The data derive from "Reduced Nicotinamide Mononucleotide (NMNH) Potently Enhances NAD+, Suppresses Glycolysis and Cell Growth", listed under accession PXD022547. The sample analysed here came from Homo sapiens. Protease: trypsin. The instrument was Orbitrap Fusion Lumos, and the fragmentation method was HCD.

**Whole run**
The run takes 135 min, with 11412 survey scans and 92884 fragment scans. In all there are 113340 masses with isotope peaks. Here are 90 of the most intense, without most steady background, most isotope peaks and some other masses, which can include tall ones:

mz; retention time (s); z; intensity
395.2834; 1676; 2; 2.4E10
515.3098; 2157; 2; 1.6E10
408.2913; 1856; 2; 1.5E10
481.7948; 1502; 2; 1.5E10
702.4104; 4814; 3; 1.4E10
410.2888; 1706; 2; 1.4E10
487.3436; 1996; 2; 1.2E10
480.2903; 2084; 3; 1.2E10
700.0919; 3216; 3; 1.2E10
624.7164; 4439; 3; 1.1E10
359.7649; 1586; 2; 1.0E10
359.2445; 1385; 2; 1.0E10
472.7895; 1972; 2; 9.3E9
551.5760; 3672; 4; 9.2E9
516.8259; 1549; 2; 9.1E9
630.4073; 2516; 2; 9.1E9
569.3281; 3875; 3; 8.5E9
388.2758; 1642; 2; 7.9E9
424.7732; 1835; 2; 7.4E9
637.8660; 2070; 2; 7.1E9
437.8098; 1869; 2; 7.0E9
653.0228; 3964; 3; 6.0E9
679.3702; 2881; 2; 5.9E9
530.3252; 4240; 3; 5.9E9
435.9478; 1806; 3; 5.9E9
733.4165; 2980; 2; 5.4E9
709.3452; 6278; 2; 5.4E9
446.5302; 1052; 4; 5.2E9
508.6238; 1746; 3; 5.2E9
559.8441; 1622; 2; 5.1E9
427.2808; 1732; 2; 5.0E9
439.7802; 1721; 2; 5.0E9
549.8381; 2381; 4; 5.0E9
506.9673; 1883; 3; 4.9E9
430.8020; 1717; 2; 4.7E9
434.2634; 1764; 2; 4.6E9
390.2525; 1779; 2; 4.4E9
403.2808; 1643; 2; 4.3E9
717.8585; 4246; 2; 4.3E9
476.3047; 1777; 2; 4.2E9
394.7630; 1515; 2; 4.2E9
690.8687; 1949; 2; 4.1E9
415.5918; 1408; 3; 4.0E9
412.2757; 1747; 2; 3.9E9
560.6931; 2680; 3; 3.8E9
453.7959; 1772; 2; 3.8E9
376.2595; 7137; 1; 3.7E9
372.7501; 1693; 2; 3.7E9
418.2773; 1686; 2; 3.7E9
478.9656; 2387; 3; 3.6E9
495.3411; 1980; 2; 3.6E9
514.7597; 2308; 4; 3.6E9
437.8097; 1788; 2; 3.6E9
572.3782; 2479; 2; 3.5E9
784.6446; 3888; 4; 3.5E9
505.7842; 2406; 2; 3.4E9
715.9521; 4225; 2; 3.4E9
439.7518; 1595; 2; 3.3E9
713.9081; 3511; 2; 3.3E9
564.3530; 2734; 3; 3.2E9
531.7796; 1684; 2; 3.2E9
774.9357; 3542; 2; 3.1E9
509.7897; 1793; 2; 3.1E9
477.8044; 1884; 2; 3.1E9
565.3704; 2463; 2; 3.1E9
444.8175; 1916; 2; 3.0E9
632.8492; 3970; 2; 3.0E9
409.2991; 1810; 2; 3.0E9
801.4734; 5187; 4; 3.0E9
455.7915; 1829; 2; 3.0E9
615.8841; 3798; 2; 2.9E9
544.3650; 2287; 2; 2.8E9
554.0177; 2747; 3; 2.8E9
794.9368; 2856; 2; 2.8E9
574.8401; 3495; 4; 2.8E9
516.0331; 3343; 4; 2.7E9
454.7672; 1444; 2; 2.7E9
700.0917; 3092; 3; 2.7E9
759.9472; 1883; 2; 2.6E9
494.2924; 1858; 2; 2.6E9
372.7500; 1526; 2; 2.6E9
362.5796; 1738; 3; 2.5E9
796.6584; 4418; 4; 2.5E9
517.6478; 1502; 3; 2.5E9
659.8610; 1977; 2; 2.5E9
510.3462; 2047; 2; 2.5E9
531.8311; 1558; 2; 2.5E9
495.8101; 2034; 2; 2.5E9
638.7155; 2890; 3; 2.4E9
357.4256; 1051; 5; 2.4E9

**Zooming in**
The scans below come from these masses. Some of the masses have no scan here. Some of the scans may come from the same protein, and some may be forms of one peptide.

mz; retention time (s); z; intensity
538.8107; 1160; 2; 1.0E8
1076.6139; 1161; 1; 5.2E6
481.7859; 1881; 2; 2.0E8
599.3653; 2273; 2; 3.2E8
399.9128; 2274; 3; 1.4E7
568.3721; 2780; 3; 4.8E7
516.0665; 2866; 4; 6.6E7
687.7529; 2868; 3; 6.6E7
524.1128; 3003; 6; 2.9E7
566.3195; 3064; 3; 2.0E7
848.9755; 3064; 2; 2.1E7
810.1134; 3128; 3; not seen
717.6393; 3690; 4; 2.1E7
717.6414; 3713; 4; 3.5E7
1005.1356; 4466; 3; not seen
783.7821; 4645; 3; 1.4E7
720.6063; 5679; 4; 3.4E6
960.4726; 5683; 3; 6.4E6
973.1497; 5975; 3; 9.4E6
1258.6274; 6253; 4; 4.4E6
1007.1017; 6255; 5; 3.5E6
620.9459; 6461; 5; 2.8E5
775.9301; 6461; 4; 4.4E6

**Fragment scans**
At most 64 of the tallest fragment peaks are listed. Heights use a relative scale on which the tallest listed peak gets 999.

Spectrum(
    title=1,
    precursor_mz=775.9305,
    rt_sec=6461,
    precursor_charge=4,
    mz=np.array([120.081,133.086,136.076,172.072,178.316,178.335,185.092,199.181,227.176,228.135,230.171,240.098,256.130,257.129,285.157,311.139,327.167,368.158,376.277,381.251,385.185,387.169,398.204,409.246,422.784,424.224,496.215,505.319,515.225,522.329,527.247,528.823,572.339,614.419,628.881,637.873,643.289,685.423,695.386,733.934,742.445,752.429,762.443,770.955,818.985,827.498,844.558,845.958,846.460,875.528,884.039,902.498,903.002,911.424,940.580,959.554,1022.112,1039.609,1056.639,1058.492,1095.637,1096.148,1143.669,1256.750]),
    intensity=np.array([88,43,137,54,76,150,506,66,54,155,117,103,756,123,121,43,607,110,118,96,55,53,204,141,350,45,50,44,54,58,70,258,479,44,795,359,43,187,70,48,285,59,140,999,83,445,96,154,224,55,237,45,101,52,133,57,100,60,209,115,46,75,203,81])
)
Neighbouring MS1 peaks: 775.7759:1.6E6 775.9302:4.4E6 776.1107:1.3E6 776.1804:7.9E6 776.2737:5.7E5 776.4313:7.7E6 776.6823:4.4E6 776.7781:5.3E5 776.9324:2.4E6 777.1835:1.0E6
Hits:
1) (ac)-AAAAAEQQQFYLLLGNLLSPDNVVRK(tmt) (99%)
From: Importin-5 (IPO5, O00410)
Fragment ions:
| m/z | ion |
|---|---|
| 376.277 | y1 |
| 844.558 | y5 |
| 422.784 | y5(2+) |
| 1056.639 | y7 |
| 528.823 | y7(2+) |
| 1143.669 | y8 |
| 572.339 | y8(2+) |
| 1256.750 | y9 |
| 628.881 | y9(2+) |
| 685.423 | y10(2+) |
| 742.445 | y11(2+) |
| 770.955 | y12(2+) |
| 827.498 | y13(2+) |
| 884.039 | y14(2+) |
| 940.580 | y15(2+) |
| 1022.112 | y16(2+) |
| 185.092 | b2 |
| 256.130 | b3 |
| 327.167 | b4 |
| 398.204 | b5 |
| 527.247 | b6 |
| 911.424 | b9 |
| 1058.492 | b10 |
| 614.419 | y3-NH3 |
| 1039.609 | y7-NH3 |
| 733.934 | y11-NH3(2+) |
| 762.443 | y12-NH3(2+) |
| 818.985 | y13-NH3(2+) |
| 875.528 | y14-NH3(2+) |
| 228.135 | a3 |
| 172.072 | internal GN |
| 199.181 | internal LL-CO |
| 227.176 | internal LL |
| 285.157 | internal LGN |
| 311.139 | internal FY |
| 385.185 | internal QQQ |
| 424.224 | internal FYL |
| 120.081 | immonium F |
| 136.076 | immonium Y |
| 230.171 | intact tag |

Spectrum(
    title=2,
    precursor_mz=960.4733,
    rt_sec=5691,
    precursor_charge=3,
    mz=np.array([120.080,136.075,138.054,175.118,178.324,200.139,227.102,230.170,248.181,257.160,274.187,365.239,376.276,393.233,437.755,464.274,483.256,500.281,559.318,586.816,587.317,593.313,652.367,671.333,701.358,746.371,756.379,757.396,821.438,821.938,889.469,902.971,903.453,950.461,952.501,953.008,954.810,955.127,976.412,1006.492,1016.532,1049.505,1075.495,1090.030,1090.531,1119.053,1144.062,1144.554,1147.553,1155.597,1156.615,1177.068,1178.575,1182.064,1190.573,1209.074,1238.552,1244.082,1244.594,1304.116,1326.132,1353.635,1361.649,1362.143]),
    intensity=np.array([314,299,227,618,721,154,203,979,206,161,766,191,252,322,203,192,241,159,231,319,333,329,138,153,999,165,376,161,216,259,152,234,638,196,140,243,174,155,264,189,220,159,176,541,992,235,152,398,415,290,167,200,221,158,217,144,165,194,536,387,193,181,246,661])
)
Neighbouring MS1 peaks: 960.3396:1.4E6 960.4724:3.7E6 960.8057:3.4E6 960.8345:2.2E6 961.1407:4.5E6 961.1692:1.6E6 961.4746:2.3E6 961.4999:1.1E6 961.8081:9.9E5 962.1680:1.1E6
Hits:
1) (tmt)-YAEYFLRPMLQYVC(cam)DNSPEVR (99%)
From: Importin-5 (IPO5, O00410)
Fragment ions:
| m/z | ion |
|---|---|
| 175.118 | y1 |
| 274.187 | y2 |
| 500.281 | y4 |
| 587.317 | y5 |
| 701.358 | y6 |
| 976.412 | y8 |
| 1075.495 | y9 |
| 1238.552 | y10 |
| 1144.062 | y18(2+) |
| 1244.082 | y20(2+) |
| 393.233 | b1 |
| 464.274 | b2 |
| 593.313 | b3 |
| 756.379 | b4 |
| 903.453 | b5 |
| 1016.532 | b6 |
| 586.816 | b7(2+) |
| 757.396 | b10(2+) |
| 821.438 | b11(2+) |
| 902.971 | b12(2+) |
| 952.501 | b13(2+) |
| 1090.030 | b15(2+) |
| 1190.573 | b17(2+) |
| 257.160 | y2-NH3 |
| 483.256 | y4-NH3 |
| 1155.597 | b7-NH3 |
| 1182.064 | b17-NH3(2+) |
| 365.239 | a1 |
| 954.810 | prec-NH3(3+) |
| 227.102 | internal PE |
| 120.080 | immonium F |
| 136.075 | immonium Y |
| 230.170 | intact tag |
| 821.938 | b11(2+) iso1 |
| 953.008 | b13(2+) iso1 |
| 1090.531 | b15(2+) iso1 |
| 1144.554 | y18(2+) iso1 |
| 1244.594 | y20(2+) iso1 |

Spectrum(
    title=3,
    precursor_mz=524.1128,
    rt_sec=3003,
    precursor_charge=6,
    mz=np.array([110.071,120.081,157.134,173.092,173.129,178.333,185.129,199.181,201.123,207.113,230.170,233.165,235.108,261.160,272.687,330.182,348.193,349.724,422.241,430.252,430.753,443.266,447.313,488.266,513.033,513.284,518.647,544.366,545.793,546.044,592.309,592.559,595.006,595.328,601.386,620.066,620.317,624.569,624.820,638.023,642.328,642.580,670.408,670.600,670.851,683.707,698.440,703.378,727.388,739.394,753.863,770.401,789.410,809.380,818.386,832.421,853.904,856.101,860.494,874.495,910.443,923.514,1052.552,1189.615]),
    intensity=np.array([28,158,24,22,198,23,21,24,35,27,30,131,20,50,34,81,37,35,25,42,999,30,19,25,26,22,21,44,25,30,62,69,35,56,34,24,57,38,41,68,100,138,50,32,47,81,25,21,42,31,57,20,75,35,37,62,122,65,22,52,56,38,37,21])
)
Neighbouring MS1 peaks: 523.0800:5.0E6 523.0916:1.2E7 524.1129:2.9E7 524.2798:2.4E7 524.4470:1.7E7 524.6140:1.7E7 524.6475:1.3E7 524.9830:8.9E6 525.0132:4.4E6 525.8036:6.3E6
Hits:
1) IFSIIAEGEMHEAIK(tmt)HEDPC(cam)AK(tmt)R (99%)
From: Importin-5 (IPO5, O00410)
Fragment ions:
| m/z | ion |
|---|---|
| 860.494 | y5 |
| 430.753 | y5(2+) |
| 488.266 | y6(2+) |
| 595.006 | y11(3+) |
| 638.023 | y12(3+) |
| 683.707 | y13(3+) |
| 727.388 | y14(3+) |
| 770.401 | y15(3+) |
| 789.410 | y16(3+) |
| 832.421 | y17(3+) |
| 856.101 | y18(3+) |
| 261.160 | b2 |
| 348.193 | b3 |
| 422.241 | y5-NH3(2+) |
| 330.182 | b3-H2O |
| 443.266 | b4-H2O |
| 233.165 | a2 |
| 157.134 | internal IA-CO |
| 173.129 | internal SI-CO |
| 185.129 | internal IA |
| 201.123 | internal SI |
| 207.113 | internal FS-CO |
| 235.108 | internal FS |
| 739.394 | internal K(tmt)HED |
| 110.071 | immonium H |
| 120.081 | immonium F |
| 230.170 | intact tag |

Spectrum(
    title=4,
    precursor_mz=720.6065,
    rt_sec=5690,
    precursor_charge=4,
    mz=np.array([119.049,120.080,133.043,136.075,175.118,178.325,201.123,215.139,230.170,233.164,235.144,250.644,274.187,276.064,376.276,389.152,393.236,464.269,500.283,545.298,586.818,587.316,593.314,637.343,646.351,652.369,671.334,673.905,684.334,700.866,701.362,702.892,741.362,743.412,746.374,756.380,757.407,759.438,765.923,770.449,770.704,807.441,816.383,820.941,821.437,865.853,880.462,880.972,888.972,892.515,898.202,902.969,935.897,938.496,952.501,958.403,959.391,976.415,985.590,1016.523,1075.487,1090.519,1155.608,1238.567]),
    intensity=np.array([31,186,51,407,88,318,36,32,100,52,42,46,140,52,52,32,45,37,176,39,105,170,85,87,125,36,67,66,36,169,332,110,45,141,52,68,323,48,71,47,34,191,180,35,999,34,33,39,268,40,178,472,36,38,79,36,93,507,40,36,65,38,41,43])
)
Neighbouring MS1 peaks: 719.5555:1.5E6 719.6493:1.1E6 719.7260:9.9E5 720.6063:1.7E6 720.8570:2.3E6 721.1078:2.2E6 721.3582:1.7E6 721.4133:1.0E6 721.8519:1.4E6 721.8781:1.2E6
The same neutral mass as scan 2, at another charge and at about the same time. Recurring here: scan 2's b13(2+), y1, y2, y4, y5, y6, y8 and y9.
Hits:
1) (tmt)-YAEYFLRPMLQYVC(cam)DNSPEVR (99%)
From: Importin-5 (IPO5, O00410)
Fragment ions:
| m/z | ion |
|---|---|
| 175.118 | y1 |
| 274.187 | y2 |
| 500.283 | y4 |
| 250.644 | y4(2+) |
| 587.316 | y5 |
| 701.362 | y6 |
| 816.383 | y7 |
| 976.415 | y8 |
| 1075.487 | y9 |
| 393.236 | b1 |
| 464.269 | b2 |
| 593.314 | b3 |
| 756.380 | b4 |
| 1016.523 | b6 |
| 586.818 | b7(2+) |
| 700.866 | b9(2+) |
| 757.407 | b10(2+) |
| 821.437 | b11(2+) |
| 902.969 | b12(2+) |
| 952.501 | b13(2+) |
| 684.334 | y6-NH3 |
| 958.403 | y8-H2O |
| 959.391 | y8-NH3 |
| 1155.608 | b7-NH3 |
| 276.064 | internal C(cam)D |
| 120.080 | immonium F |
| 133.043 | immonium C(cam) |
| 136.075 | immonium Y |
| 230.170 | intact tag |

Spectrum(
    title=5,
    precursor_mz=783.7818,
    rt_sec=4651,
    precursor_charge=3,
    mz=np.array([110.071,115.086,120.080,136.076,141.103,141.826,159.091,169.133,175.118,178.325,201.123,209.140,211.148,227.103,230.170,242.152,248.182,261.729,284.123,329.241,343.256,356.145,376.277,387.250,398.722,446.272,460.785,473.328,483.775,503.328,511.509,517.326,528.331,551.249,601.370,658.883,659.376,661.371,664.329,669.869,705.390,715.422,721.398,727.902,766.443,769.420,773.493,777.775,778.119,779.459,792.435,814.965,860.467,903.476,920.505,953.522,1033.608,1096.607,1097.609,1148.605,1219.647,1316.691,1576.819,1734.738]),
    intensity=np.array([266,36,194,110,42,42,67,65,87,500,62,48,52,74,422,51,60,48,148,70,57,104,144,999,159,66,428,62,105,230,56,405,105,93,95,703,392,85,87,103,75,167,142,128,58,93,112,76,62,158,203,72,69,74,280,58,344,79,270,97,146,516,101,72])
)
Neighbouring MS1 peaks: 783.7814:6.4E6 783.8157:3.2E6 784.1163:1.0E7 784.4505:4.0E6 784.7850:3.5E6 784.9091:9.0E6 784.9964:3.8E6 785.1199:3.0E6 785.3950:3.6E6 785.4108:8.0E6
Hits:
1) (tmt)-AK(tmt)DFLPADIQAQFAISR (99%)
From: Sorting nexin-8 (SNX8, Q9Y5X2)
Fragment ions:
| m/z | ion |
|---|---|
| 175.118 | y1 |
| 446.272 | y4 |
| 721.398 | y6 |
| 792.435 | y7 |
| 920.505 | y8 |
| 1148.605 | y10 |
| 1219.647 | y11 |
| 1316.691 | y12 |
| 773.493 | b3 |
| 387.250 | b3(2+) |
| 460.785 | b4(2+) |
| 517.326 | b5(2+) |
| 601.370 | b7(2+) |
| 658.883 | b8(2+) |
| 715.422 | b9(2+) |
| 779.459 | b10(2+) |
| 814.965 | b11(2+) |
| 903.476 | y8-NH3 |
| 777.775 | prec-H2O(3+) |
| 778.119 | prec-NH3(3+) |
| 201.123 | internal IS |
| 242.152 | internal IQ |
| 284.123 | internal PAD |
| 120.080 | immonium F |
| 230.170 | intact tag |

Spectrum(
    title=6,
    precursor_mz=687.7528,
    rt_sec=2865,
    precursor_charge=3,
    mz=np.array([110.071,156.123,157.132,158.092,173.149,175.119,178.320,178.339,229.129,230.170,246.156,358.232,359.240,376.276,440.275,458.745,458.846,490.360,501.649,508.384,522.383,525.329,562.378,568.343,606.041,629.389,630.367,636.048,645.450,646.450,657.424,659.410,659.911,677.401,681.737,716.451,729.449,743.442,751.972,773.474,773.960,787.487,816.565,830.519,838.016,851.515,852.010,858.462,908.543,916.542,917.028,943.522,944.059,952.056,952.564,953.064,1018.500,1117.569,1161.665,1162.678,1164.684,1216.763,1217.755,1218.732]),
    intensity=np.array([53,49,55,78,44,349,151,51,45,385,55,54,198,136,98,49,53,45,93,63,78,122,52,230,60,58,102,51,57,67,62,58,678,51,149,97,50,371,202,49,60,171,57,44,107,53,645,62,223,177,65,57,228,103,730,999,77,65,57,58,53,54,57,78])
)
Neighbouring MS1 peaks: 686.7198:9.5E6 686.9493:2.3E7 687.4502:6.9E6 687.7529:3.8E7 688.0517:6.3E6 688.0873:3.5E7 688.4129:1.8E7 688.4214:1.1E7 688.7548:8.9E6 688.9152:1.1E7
Hits:
1) (tmt)-K(tmt)K(tmt)VC(cam)DIAAELAR (99%)
From: Importin-5 (IPO5, O00410)
Fragment ions:
| m/z | ion |
|---|---|
| 175.119 | y1 |
| 246.156 | y2 |
| 359.240 | y3 |
| 743.442 | y7 |
| 858.462 | y8 |
| 1018.500 | y9 |
| 1117.569 | y10 |
| 522.383 | b3(2+) |
| 659.911 | b5(2+) |
| 716.451 | b6(2+) |
| 751.972 | b7(2+) |
| 787.487 | b8(2+) |
| 852.010 | b9(2+) |
| 908.543 | b10(2+) |
| 944.059 | b11(2+) |
| 158.092 | y1-NH3 |
| 229.129 | y2-NH3 |
| 230.170 | intact tag |

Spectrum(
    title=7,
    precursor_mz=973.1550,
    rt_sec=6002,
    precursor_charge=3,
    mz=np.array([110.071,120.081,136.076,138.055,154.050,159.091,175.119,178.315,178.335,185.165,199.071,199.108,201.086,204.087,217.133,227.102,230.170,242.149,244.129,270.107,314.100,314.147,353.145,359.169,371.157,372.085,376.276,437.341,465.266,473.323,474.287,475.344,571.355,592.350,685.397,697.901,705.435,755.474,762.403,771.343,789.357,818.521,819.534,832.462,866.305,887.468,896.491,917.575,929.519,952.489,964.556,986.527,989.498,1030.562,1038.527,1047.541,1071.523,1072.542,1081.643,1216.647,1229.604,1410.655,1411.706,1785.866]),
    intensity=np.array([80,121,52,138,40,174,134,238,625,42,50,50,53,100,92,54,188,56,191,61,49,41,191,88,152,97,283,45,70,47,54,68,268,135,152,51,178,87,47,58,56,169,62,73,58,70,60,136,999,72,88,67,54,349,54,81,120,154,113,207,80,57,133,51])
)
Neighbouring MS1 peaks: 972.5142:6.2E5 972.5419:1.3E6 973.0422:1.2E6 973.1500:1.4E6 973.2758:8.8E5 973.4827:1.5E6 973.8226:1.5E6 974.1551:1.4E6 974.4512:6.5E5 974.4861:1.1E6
Hits: unassigned

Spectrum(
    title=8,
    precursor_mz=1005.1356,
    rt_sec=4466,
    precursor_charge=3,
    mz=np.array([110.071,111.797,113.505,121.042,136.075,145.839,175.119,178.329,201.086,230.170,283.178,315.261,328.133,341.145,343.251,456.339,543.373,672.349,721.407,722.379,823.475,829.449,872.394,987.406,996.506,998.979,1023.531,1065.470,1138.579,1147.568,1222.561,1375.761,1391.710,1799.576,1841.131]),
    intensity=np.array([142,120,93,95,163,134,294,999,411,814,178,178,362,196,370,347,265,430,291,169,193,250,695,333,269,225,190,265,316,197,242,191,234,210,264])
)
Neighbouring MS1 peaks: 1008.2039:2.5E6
Hits: none found

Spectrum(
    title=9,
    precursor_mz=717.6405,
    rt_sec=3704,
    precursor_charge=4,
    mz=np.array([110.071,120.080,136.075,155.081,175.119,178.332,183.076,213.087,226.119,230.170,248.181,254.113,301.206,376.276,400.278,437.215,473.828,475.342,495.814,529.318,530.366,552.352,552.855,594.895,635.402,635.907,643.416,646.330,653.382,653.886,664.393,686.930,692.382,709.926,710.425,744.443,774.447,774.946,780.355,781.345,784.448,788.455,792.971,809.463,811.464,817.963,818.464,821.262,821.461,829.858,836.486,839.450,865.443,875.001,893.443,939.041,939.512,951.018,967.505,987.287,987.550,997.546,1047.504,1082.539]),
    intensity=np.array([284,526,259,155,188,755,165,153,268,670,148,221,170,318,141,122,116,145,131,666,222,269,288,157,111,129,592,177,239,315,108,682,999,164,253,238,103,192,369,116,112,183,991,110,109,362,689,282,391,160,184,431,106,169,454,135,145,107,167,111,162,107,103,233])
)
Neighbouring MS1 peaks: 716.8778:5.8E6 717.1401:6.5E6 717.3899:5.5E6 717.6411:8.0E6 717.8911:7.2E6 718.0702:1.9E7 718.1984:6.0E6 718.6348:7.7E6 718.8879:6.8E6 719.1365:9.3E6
Hits:
1) (tmt)-AVEYFQDNSPDSPELNK(tmt)VK(tmt) (99%)
From: Exocyst complex component 7 (EXOC7, Q9UPT5)
Fragment ions:
| m/z | ion |
|---|---|
| 376.276 | y1 |
| 475.342 | y2 |
| 473.828 | y4(2+) |
| 530.366 | y5(2+) |
| 594.895 | y6(2+) |
| 643.416 | y7(2+) |
| 686.930 | y8(2+) |
| 744.443 | y9(2+) |
| 792.971 | y10(2+) |
| 836.486 | y11(2+) |
| 951.018 | y13(2+) |
| 301.206 | b1 |
| 400.278 | b2 |
| 529.318 | b3 |
| 692.382 | b4 |
| 839.450 | b5 |
| 967.505 | b6 |
| 1082.539 | b7 |
| 784.448 | y10-NH3(2+) |
| 939.512 | a6 |
| 213.087 | internal PD |
| 120.080 | immonium F |
| 136.075 | immonium Y |
| 230.170 | intact tag |

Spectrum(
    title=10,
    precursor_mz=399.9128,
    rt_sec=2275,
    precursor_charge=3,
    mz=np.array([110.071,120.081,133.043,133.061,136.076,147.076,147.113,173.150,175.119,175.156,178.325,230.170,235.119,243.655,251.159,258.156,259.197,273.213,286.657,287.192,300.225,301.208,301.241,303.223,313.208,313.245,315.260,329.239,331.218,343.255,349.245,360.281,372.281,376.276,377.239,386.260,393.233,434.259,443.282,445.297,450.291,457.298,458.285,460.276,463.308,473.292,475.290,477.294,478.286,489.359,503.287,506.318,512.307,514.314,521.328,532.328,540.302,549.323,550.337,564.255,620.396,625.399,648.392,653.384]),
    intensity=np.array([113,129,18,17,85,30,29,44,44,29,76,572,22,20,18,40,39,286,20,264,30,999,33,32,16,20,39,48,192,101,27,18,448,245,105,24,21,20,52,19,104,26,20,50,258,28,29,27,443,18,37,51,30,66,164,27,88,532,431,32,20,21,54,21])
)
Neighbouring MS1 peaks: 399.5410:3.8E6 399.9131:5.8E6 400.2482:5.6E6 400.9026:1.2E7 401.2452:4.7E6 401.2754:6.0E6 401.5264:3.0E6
Hits:
1) (tmt)-TFAVSSK(tmt) (98%)
From: Charged multivesicular body protein 2b (CHMP2B, Q9UQN3)
Fragment ions:
| m/z | ion |
|---|---|
| 376.276 | y1 |
| 463.308 | y2 |
| 550.337 | y3 |
| 434.259 | y6(2+) |
| 331.218 | b1 |
| 478.286 | b2 |
| 549.323 | b3 |
| 648.392 | b4 |
| 445.297 | y2-H2O |
| 532.328 | y3-H2O |
| 460.276 | b2-H2O |
| 303.223 | a1 |
| 450.291 | a2 |
| 521.328 | a3 |
| 620.396 | a4 |
| 120.081 | immonium F |
| 230.170 | intact tag |

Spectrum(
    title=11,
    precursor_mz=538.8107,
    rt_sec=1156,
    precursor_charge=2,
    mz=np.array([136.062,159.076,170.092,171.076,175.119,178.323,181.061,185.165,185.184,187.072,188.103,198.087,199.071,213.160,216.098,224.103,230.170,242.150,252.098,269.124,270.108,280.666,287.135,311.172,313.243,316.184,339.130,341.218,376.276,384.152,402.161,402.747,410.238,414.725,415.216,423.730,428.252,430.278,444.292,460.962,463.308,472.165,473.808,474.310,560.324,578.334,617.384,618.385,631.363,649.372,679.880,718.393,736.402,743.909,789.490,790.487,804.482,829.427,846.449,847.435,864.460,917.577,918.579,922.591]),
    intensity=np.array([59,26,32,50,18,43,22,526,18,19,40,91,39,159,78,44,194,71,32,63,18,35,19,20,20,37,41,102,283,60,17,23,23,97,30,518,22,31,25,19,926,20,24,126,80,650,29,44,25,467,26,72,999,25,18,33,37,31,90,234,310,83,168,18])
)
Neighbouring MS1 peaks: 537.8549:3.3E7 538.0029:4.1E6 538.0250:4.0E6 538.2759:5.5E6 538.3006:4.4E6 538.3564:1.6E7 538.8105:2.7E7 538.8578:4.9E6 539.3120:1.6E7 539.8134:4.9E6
Hits:
1) VIQSADSK(tmt) (99%)
From: Importin-5 (IPO5, O00410)
Fragment ions:
| m/z | ion |
|---|---|
| 376.276 | y1 |
| 463.308 | y2 |
| 578.334 | y3 |
| 649.372 | y4 |
| 736.402 | y5 |
| 864.460 | y6 |
| 213.160 | b2 |
| 341.218 | b3 |
| 428.252 | b4 |
| 560.324 | y3-H2O |
| 631.363 | y4-H2O |
| 316.184 | y4-H2O(2+) |
| 718.393 | y5-H2O |
| 846.449 | y6-H2O |
| 847.435 | y6-NH3 |
| 423.730 | y6-H2O(2+) |
| 410.238 | b4-H2O |
| 185.165 | a2 |
| 159.076 | internal SA |
| 187.072 | internal AD |
| 188.103 | internal QS-CO |
| 198.087 | internal QS-H2O |
| 216.098 | internal QS |
| 242.150 | internal IQ |
| 269.124 | internal QSA-H2O |
| 287.135 | internal QSA |
| 402.161 | internal QSAD |
| 230.170 | intact tag |

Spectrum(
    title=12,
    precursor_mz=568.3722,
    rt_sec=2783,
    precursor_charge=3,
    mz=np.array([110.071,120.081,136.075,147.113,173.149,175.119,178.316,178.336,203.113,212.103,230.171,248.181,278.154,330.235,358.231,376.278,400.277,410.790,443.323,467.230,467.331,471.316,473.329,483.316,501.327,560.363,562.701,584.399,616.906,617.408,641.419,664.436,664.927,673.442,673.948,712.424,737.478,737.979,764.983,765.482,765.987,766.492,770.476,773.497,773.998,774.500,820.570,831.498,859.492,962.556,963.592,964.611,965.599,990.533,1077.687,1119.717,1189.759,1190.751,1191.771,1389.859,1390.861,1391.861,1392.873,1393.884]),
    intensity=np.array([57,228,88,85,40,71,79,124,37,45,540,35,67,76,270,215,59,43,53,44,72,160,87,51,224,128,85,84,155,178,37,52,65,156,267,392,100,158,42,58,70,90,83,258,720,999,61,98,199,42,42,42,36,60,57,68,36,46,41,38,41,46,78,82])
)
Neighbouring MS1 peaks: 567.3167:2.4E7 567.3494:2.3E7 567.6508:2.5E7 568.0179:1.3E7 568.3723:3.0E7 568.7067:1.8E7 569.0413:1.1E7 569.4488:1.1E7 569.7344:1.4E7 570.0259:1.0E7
Hits:
1) (tmt)-QIIGEISK(tmt)K(tmt) (99%)
From: Pre-mRNA-splicing factor ISY1 homolog (ISY1, Q9ULR0)
Fragment ions:
| m/z | ion |
|---|---|
| 376.278 | y1 |
| 820.570 | y3 |
| 410.790 | y3(2+) |
| 467.331 | y4(2+) |
| 1119.717 | y6 |
| 560.363 | y6(2+) |
| 616.906 | y7(2+) |
| 673.442 | y8(2+) |
| 358.231 | b1 |
| 471.316 | b2 |
| 584.399 | b3 |
| 641.419 | b4 |
| 664.436 | y8-H2O(2+) |
| 330.235 | a1 |
| 443.323 | a2 |
| 562.701 | prec-NH3(3+) |
| 230.171 | intact tag |
| 617.408 | y7(2+) iso1 |

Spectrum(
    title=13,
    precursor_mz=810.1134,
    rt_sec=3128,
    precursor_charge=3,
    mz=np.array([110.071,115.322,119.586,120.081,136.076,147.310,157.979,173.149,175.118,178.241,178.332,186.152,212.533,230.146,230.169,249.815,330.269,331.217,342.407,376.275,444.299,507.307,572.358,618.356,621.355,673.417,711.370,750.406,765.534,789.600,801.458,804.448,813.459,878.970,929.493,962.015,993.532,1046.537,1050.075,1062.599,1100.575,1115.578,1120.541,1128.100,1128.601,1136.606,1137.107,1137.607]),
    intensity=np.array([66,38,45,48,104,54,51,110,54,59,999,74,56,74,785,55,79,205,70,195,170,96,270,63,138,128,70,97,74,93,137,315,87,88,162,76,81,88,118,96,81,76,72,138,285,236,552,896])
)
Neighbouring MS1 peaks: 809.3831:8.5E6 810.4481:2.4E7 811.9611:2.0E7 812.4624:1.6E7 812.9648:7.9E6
Hits:
1) (tmt)-TLQTMQNFQK(tmt)ENMK(tmt) (99%)
From: Charged multivesicular body protein 2b (CHMP2B, Q9UQN3)
Fragment ions:
| m/z | ion |
|---|---|
| 376.275 | y1 |
| 507.307 | y2 |
| 621.355 | y3 |
| 750.406 | y4 |
| 618.356 | y6(2+) |
| 331.217 | b1 |
| 444.299 | b2 |
| 572.358 | b3 |
| 673.417 | b4 |
| 804.448 | b5 |
| 1046.537 | b7 |
| 120.081 | immonium F |
| 230.169 | intact tag |

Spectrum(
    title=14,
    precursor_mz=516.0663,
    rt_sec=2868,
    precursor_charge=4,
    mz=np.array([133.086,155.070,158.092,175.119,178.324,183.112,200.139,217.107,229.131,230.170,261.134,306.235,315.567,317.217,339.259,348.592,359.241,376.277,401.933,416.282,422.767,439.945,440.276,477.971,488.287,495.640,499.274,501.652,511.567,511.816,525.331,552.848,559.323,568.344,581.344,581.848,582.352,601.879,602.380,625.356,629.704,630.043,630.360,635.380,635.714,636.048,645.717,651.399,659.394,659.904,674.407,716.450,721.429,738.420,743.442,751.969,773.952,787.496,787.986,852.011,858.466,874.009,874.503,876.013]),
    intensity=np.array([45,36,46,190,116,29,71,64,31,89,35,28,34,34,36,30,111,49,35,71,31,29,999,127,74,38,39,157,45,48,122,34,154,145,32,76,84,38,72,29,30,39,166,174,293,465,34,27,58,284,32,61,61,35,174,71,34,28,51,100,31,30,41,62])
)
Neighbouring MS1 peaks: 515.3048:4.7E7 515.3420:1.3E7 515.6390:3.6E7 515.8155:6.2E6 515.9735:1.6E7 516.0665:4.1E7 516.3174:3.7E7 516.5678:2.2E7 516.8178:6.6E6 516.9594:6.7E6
The same neutral mass as scan 6, in a different charge state and at about the same time. Recurring here: scan 6's b6(2+), b7(2+), b8(2+), b9(2+), y1, y3, y7 and y8.
Hits:
1) (tmt)-K(tmt)K(tmt)VC(cam)DIAAELAR (99%)
From: Importin-5 (IPO5, O00410)
Fragment ions:
| m/z | ion |
|---|---|
| 175.119 | y1 |
| 359.241 | y3 |
| 488.287 | y4 |
| 559.323 | y5 |
| 630.360 | y6 |
| 743.442 | y7 |
| 858.466 | y8 |
| 315.567 | b2(3+) |
| 348.592 | b3(3+) |
| 401.933 | b4(3+) |
| 659.904 | b5(2+) |
| 440.276 | b5(3+) |
| 716.450 | b6(2+) |
| 477.971 | b6(3+) |
| 751.969 | b7(2+) |
| 501.652 | b7(3+) |
| 787.496 | b8(2+) |
| 525.331 | b8(3+) |
| 852.011 | b9(2+) |
| 568.344 | b9(3+) |
| 629.704 | b11(3+) |
| 158.092 | y1-NH3 |
| 229.131 | y2-NH3 |
| 651.399 | b5-NH3(2+) |
| 511.567 | prec-H2O(4+) |
| 511.816 | prec-NH3(4+) |
| 230.170 | intact tag |
| 630.043 | b11(3+) iso1 |

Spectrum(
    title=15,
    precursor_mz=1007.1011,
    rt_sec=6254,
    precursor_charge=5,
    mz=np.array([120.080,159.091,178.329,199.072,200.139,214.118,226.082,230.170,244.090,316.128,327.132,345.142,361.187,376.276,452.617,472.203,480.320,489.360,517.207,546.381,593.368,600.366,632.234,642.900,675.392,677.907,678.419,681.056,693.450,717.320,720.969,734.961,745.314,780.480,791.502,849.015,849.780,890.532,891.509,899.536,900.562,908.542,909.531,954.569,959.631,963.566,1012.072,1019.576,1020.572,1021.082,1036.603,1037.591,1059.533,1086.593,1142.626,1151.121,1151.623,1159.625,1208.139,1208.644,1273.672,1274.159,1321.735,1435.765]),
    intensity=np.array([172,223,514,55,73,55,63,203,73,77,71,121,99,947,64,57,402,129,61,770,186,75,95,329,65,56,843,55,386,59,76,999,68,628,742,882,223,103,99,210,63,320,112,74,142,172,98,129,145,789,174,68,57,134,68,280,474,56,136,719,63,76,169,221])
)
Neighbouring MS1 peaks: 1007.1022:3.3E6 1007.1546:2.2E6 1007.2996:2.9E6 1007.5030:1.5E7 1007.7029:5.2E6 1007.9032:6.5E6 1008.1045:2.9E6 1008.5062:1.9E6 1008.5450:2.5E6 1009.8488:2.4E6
Hits:
1) (tmt)-TASIK(tmt)PEVALLDTQDMENMSDDDGWEFVNLGDQQSFGIK(tmt) (99%)
From: Importin-5 (IPO5, O00410)
Fragment ions:
| m/z | ion |
|---|---|
| 376.276 | y1 |
| 489.360 | y2 |
| 546.381 | y3 |
| 693.450 | y4 |
| 780.480 | y5 |
| 908.542 | y6 |
| 1036.603 | y7 |
| 1151.623 | y8 |
| 1208.644 | y9 |
| 1321.735 | y10 |
| 1435.765 | y11 |
| 959.631 | b5 |
| 480.320 | b5(2+) |
| 593.368 | b7(2+) |
| 642.900 | b8(2+) |
| 678.419 | b9(2+) |
| 734.961 | b10(2+) |
| 791.502 | b11(2+) |
| 849.015 | b12(2+) |
| 899.536 | b13(2+) |
| 963.566 | b14(2+) |
| 1021.082 | b15(2+) |
| 1086.593 | b16(2+) |
| 1151.121 | b17(2+) |
| 1208.139 | b18(2+) |
| 1273.672 | b19(2+) |
| 890.532 | y6-H2O |
| 891.509 | y6-NH3 |
| 1019.576 | y7-NH3 |
| 954.569 | b14-H2O(2+) |
| 1012.072 | b15-H2O(2+) |
| 1142.626 | b17-NH3(2+) |
| 214.118 | internal VN |
| 316.128 | internal WE |
| 327.132 | internal DTQ-H2O |
| 345.142 | internal DTQ |
| 361.187 | internal FVN |
| 120.080 | immonium F |
| 159.091 | immonium W |
| 230.170 | intact tag |
| 1020.572 | y7-NH3 iso1 |

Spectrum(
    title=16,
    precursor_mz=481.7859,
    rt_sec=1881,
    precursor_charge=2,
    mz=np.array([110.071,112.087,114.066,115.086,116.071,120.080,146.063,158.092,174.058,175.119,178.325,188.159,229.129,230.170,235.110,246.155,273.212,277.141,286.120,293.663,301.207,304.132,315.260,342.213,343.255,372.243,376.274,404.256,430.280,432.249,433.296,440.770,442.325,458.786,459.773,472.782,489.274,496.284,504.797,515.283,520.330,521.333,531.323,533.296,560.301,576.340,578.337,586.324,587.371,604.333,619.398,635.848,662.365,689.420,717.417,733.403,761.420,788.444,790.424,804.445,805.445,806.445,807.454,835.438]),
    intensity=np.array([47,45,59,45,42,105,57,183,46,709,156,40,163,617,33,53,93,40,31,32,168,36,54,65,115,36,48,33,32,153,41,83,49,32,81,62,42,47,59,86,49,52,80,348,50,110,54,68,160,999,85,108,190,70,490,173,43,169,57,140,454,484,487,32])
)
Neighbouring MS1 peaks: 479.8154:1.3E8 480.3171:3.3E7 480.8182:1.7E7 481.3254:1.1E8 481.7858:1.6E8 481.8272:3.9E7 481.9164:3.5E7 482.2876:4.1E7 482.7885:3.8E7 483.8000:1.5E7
Hits:
1) (tmt)-AMTALAR (99%)
From: Pre-mRNA-splicing factor ISY1 homolog (ISY1, Q9ULR0)
Fragment ions:
| m/z | ion |
|---|---|
| 175.119 | y1 |
| 246.155 | y2 |
| 430.280 | y4 |
| 531.323 | y5 |
| 662.365 | y6 |
| 301.207 | b1 |
| 432.249 | b2 |
| 533.296 | b3 |
| 604.333 | b4 |
| 717.417 | b5 |
| 788.444 | b6 |
| 158.092 | y1-NH3 |
| 229.129 | y2-NH3 |
| 342.213 | y3-NH3 |
| 515.283 | b3-H2O |
| 586.324 | b4-H2O |
| 273.212 | a1 |
| 404.256 | a2 |
| 576.340 | a4 |
| 689.420 | a5 |
| 472.782 | prec-H2O(2+) |
| 286.120 | internal MTA-H2O |
| 304.132 | internal MTA |
| 112.087 | immonium R-NH3 |
| 230.170 | intact tag |

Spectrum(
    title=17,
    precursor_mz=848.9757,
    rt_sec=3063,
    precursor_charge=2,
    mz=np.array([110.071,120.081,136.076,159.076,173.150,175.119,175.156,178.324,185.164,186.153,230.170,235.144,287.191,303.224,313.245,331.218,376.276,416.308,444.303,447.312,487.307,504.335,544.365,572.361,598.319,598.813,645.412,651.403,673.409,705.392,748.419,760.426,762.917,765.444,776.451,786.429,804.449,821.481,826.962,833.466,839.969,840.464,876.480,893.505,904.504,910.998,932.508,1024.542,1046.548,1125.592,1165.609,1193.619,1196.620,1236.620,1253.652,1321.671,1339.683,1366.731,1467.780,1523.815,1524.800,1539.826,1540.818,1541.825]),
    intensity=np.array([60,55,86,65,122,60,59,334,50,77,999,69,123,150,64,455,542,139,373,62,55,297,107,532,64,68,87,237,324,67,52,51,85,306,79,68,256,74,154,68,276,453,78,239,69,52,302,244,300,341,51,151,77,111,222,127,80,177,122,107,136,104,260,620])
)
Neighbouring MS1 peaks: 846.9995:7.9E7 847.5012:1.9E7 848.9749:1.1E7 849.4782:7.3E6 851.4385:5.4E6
Relative to scan 13, this peptide measures about 731.38 Da lighter. The peaks in common include that scan's b1, b2, b3, b4, b5, b7 and y1.
Hits:
1) (tmt)-TLQTMQNFQK(tmt) (99%)
From: Charged multivesicular body protein 2b (CHMP2B, Q9UQN3)
Fragment ions:
| m/z | ion |
|---|---|
| 376.276 | y1 |
| 504.335 | y2 |
| 651.403 | y3 |
| 765.444 | y4 |
| 893.505 | y5 |
| 1024.542 | y6 |
| 1125.592 | y7 |
| 1253.652 | y8 |
| 1366.731 | y9 |
| 331.218 | b1 |
| 444.303 | b2 |
| 572.361 | b3 |
| 673.409 | b4 |
| 804.449 | b5 |
| 932.508 | b6 |
| 1046.548 | b7 |
| 1193.619 | b8 |
| 1321.671 | b9 |
| 487.307 | y2-NH3 |
| 748.419 | y4-NH3 |
| 876.480 | y5-NH3 |
| 1236.620 | y8-NH3 |
| 303.224 | a1 |
| 416.308 | a2 |
| 544.365 | a3 |
| 645.412 | a4 |
| 776.451 | a5 |
| 839.969 | prec-H2O(2+) |
| 840.464 | prec-NH3(2+) |
| 120.081 | immonium F |
| 230.170 | intact tag |

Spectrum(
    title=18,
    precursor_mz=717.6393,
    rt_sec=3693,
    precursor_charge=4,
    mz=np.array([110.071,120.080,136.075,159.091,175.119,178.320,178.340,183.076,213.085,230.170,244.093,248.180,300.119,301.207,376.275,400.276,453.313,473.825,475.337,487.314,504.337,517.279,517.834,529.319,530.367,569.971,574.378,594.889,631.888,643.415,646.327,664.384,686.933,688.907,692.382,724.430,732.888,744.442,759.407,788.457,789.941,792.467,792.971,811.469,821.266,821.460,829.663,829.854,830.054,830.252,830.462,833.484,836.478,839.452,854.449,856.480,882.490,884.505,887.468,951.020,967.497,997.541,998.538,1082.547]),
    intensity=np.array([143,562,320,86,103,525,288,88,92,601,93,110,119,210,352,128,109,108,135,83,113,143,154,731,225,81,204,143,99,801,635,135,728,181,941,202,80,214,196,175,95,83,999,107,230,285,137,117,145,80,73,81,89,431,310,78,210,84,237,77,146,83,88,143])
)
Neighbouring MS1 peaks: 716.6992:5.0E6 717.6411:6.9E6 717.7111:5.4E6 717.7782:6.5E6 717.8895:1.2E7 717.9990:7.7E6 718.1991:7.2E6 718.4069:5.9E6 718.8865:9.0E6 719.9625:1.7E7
The same precursor as scan 9 and at about the same time. Shared peaks include that scan's y5(2+), y6(2+), y7(2+), y8(2+), y9(2+), y10(2+), y11(2+) and y13(2+).
Hits:
1) (tmt)-AVEYFQDNSPDSPELNK(tmt)VK(tmt) (99%)
From: Exocyst complex component 7 (EXOC7, Q9UPT5)
Fragment ions:
| m/z | ion |
|---|---|
| 376.275 | y1 |
| 475.337 | y2 |
| 473.825 | y4(2+) |
| 530.367 | y5(2+) |
| 594.889 | y6(2+) |
| 643.415 | y7(2+) |
| 686.933 | y8(2+) |
| 744.442 | y9(2+) |
| 792.971 | y10(2+) |
| 836.478 | y11(2+) |
| 951.020 | y13(2+) |
| 301.207 | b1 |
| 400.276 | b2 |
| 529.319 | b3 |
| 692.382 | b4 |
| 839.452 | b5 |
| 967.497 | b6 |
| 1082.547 | b7 |
| 884.505 | y12-H2O(2+) |
| 664.384 | a4 |
| 213.085 | internal PD |
| 244.093 | internal QD |
| 300.119 | internal SPD |
| 120.080 | immonium F |
| 136.075 | immonium Y |
| 230.170 | intact tag |

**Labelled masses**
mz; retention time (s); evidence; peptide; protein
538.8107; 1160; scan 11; VIQSADSK(tmt); IPO5
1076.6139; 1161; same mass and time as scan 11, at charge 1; VIQSADSK(tmt); IPO5
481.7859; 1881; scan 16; (tmt)-AMTALAR; ISY1
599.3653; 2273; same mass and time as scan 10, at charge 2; (tmt)-TFAVSSK(tmt); CHMP2B
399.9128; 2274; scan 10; (tmt)-TFAVSSK(tmt); CHMP2B
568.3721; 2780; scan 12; (tmt)-QIIGEISK(tmt)K(tmt); ISY1
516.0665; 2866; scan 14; (tmt)-K(tmt)K(tmt)VC(cam)DIAAELAR; IPO5
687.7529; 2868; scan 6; (tmt)-K(tmt)K(tmt)VC(cam)DIAAELAR; IPO5
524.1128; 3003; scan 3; IFSIIAEGEMHEAIK(tmt)HEDPC(cam)AK(tmt)R; IPO5
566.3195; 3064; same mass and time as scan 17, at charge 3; (tmt)-TLQTMQNFQK(tmt); CHMP2B
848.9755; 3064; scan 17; (tmt)-TLQTMQNFQK(tmt); CHMP2B
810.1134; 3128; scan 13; (tmt)-TLQTMQNFQK(tmt)ENMK(tmt); CHMP2B
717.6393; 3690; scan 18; (tmt)-AVEYFQDNSPDSPELNK(tmt)VK(tmt); EXOC7
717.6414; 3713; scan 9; (tmt)-AVEYFQDNSPDSPELNK(tmt)VK(tmt); EXOC7
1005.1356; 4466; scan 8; unknown; -
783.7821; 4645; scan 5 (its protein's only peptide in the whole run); (tmt)-AK(tmt)DFLPADIQAQFAISR; SNX8 (rests on one peptide)
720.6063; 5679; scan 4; (tmt)-YAEYFLRPMLQYVC(cam)DNSPEVR; IPO5
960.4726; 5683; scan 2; (tmt)-YAEYFLRPMLQYVC(cam)DNSPEVR; IPO5
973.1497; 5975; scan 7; unknown; -
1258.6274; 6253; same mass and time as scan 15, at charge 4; (tmt)-TASIK(tmt)PEVALLDTQDMENMSDDDGWEFVNLGDQQSFGIK(tmt); IPO5
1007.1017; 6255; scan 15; (tmt)-TASIK(tmt)PEVALLDTQDMENMSDDDGWEFVNLGDQQSFGIK(tmt); IPO5
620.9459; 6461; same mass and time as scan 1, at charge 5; (ac)-AAAAAEQQQFYLLLGNLLSPDNVVRK(tmt); IPO5
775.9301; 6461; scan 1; (ac)-AAAAAEQQQFYLLLGNLLSPDNVVRK(tmt); IPO5

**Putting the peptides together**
- Scans 1, 2, 3, 4, 6, 11, 14 and 15: 6 peptides of Importin-5 (IPO5, O00410). These scans cover residues 2-27, 107-118, 633-671, 902-922, 954-961 and 1038-1060 of its 1097 residues.
- Scans 10, 13 and 17: 3 peptides of Charged multivesicular body protein 2b (CHMP2B, Q9UQN3). These scans cover residues 75-81 and 121-134 of its 213 residues.
- Scans 12 and 16: 2 peptides of Pre-mRNA-splicing factor ISY1 homolog (ISY1, Q9ULR0). These scans cover residues 8-14 and 48-56 of its 285 residues.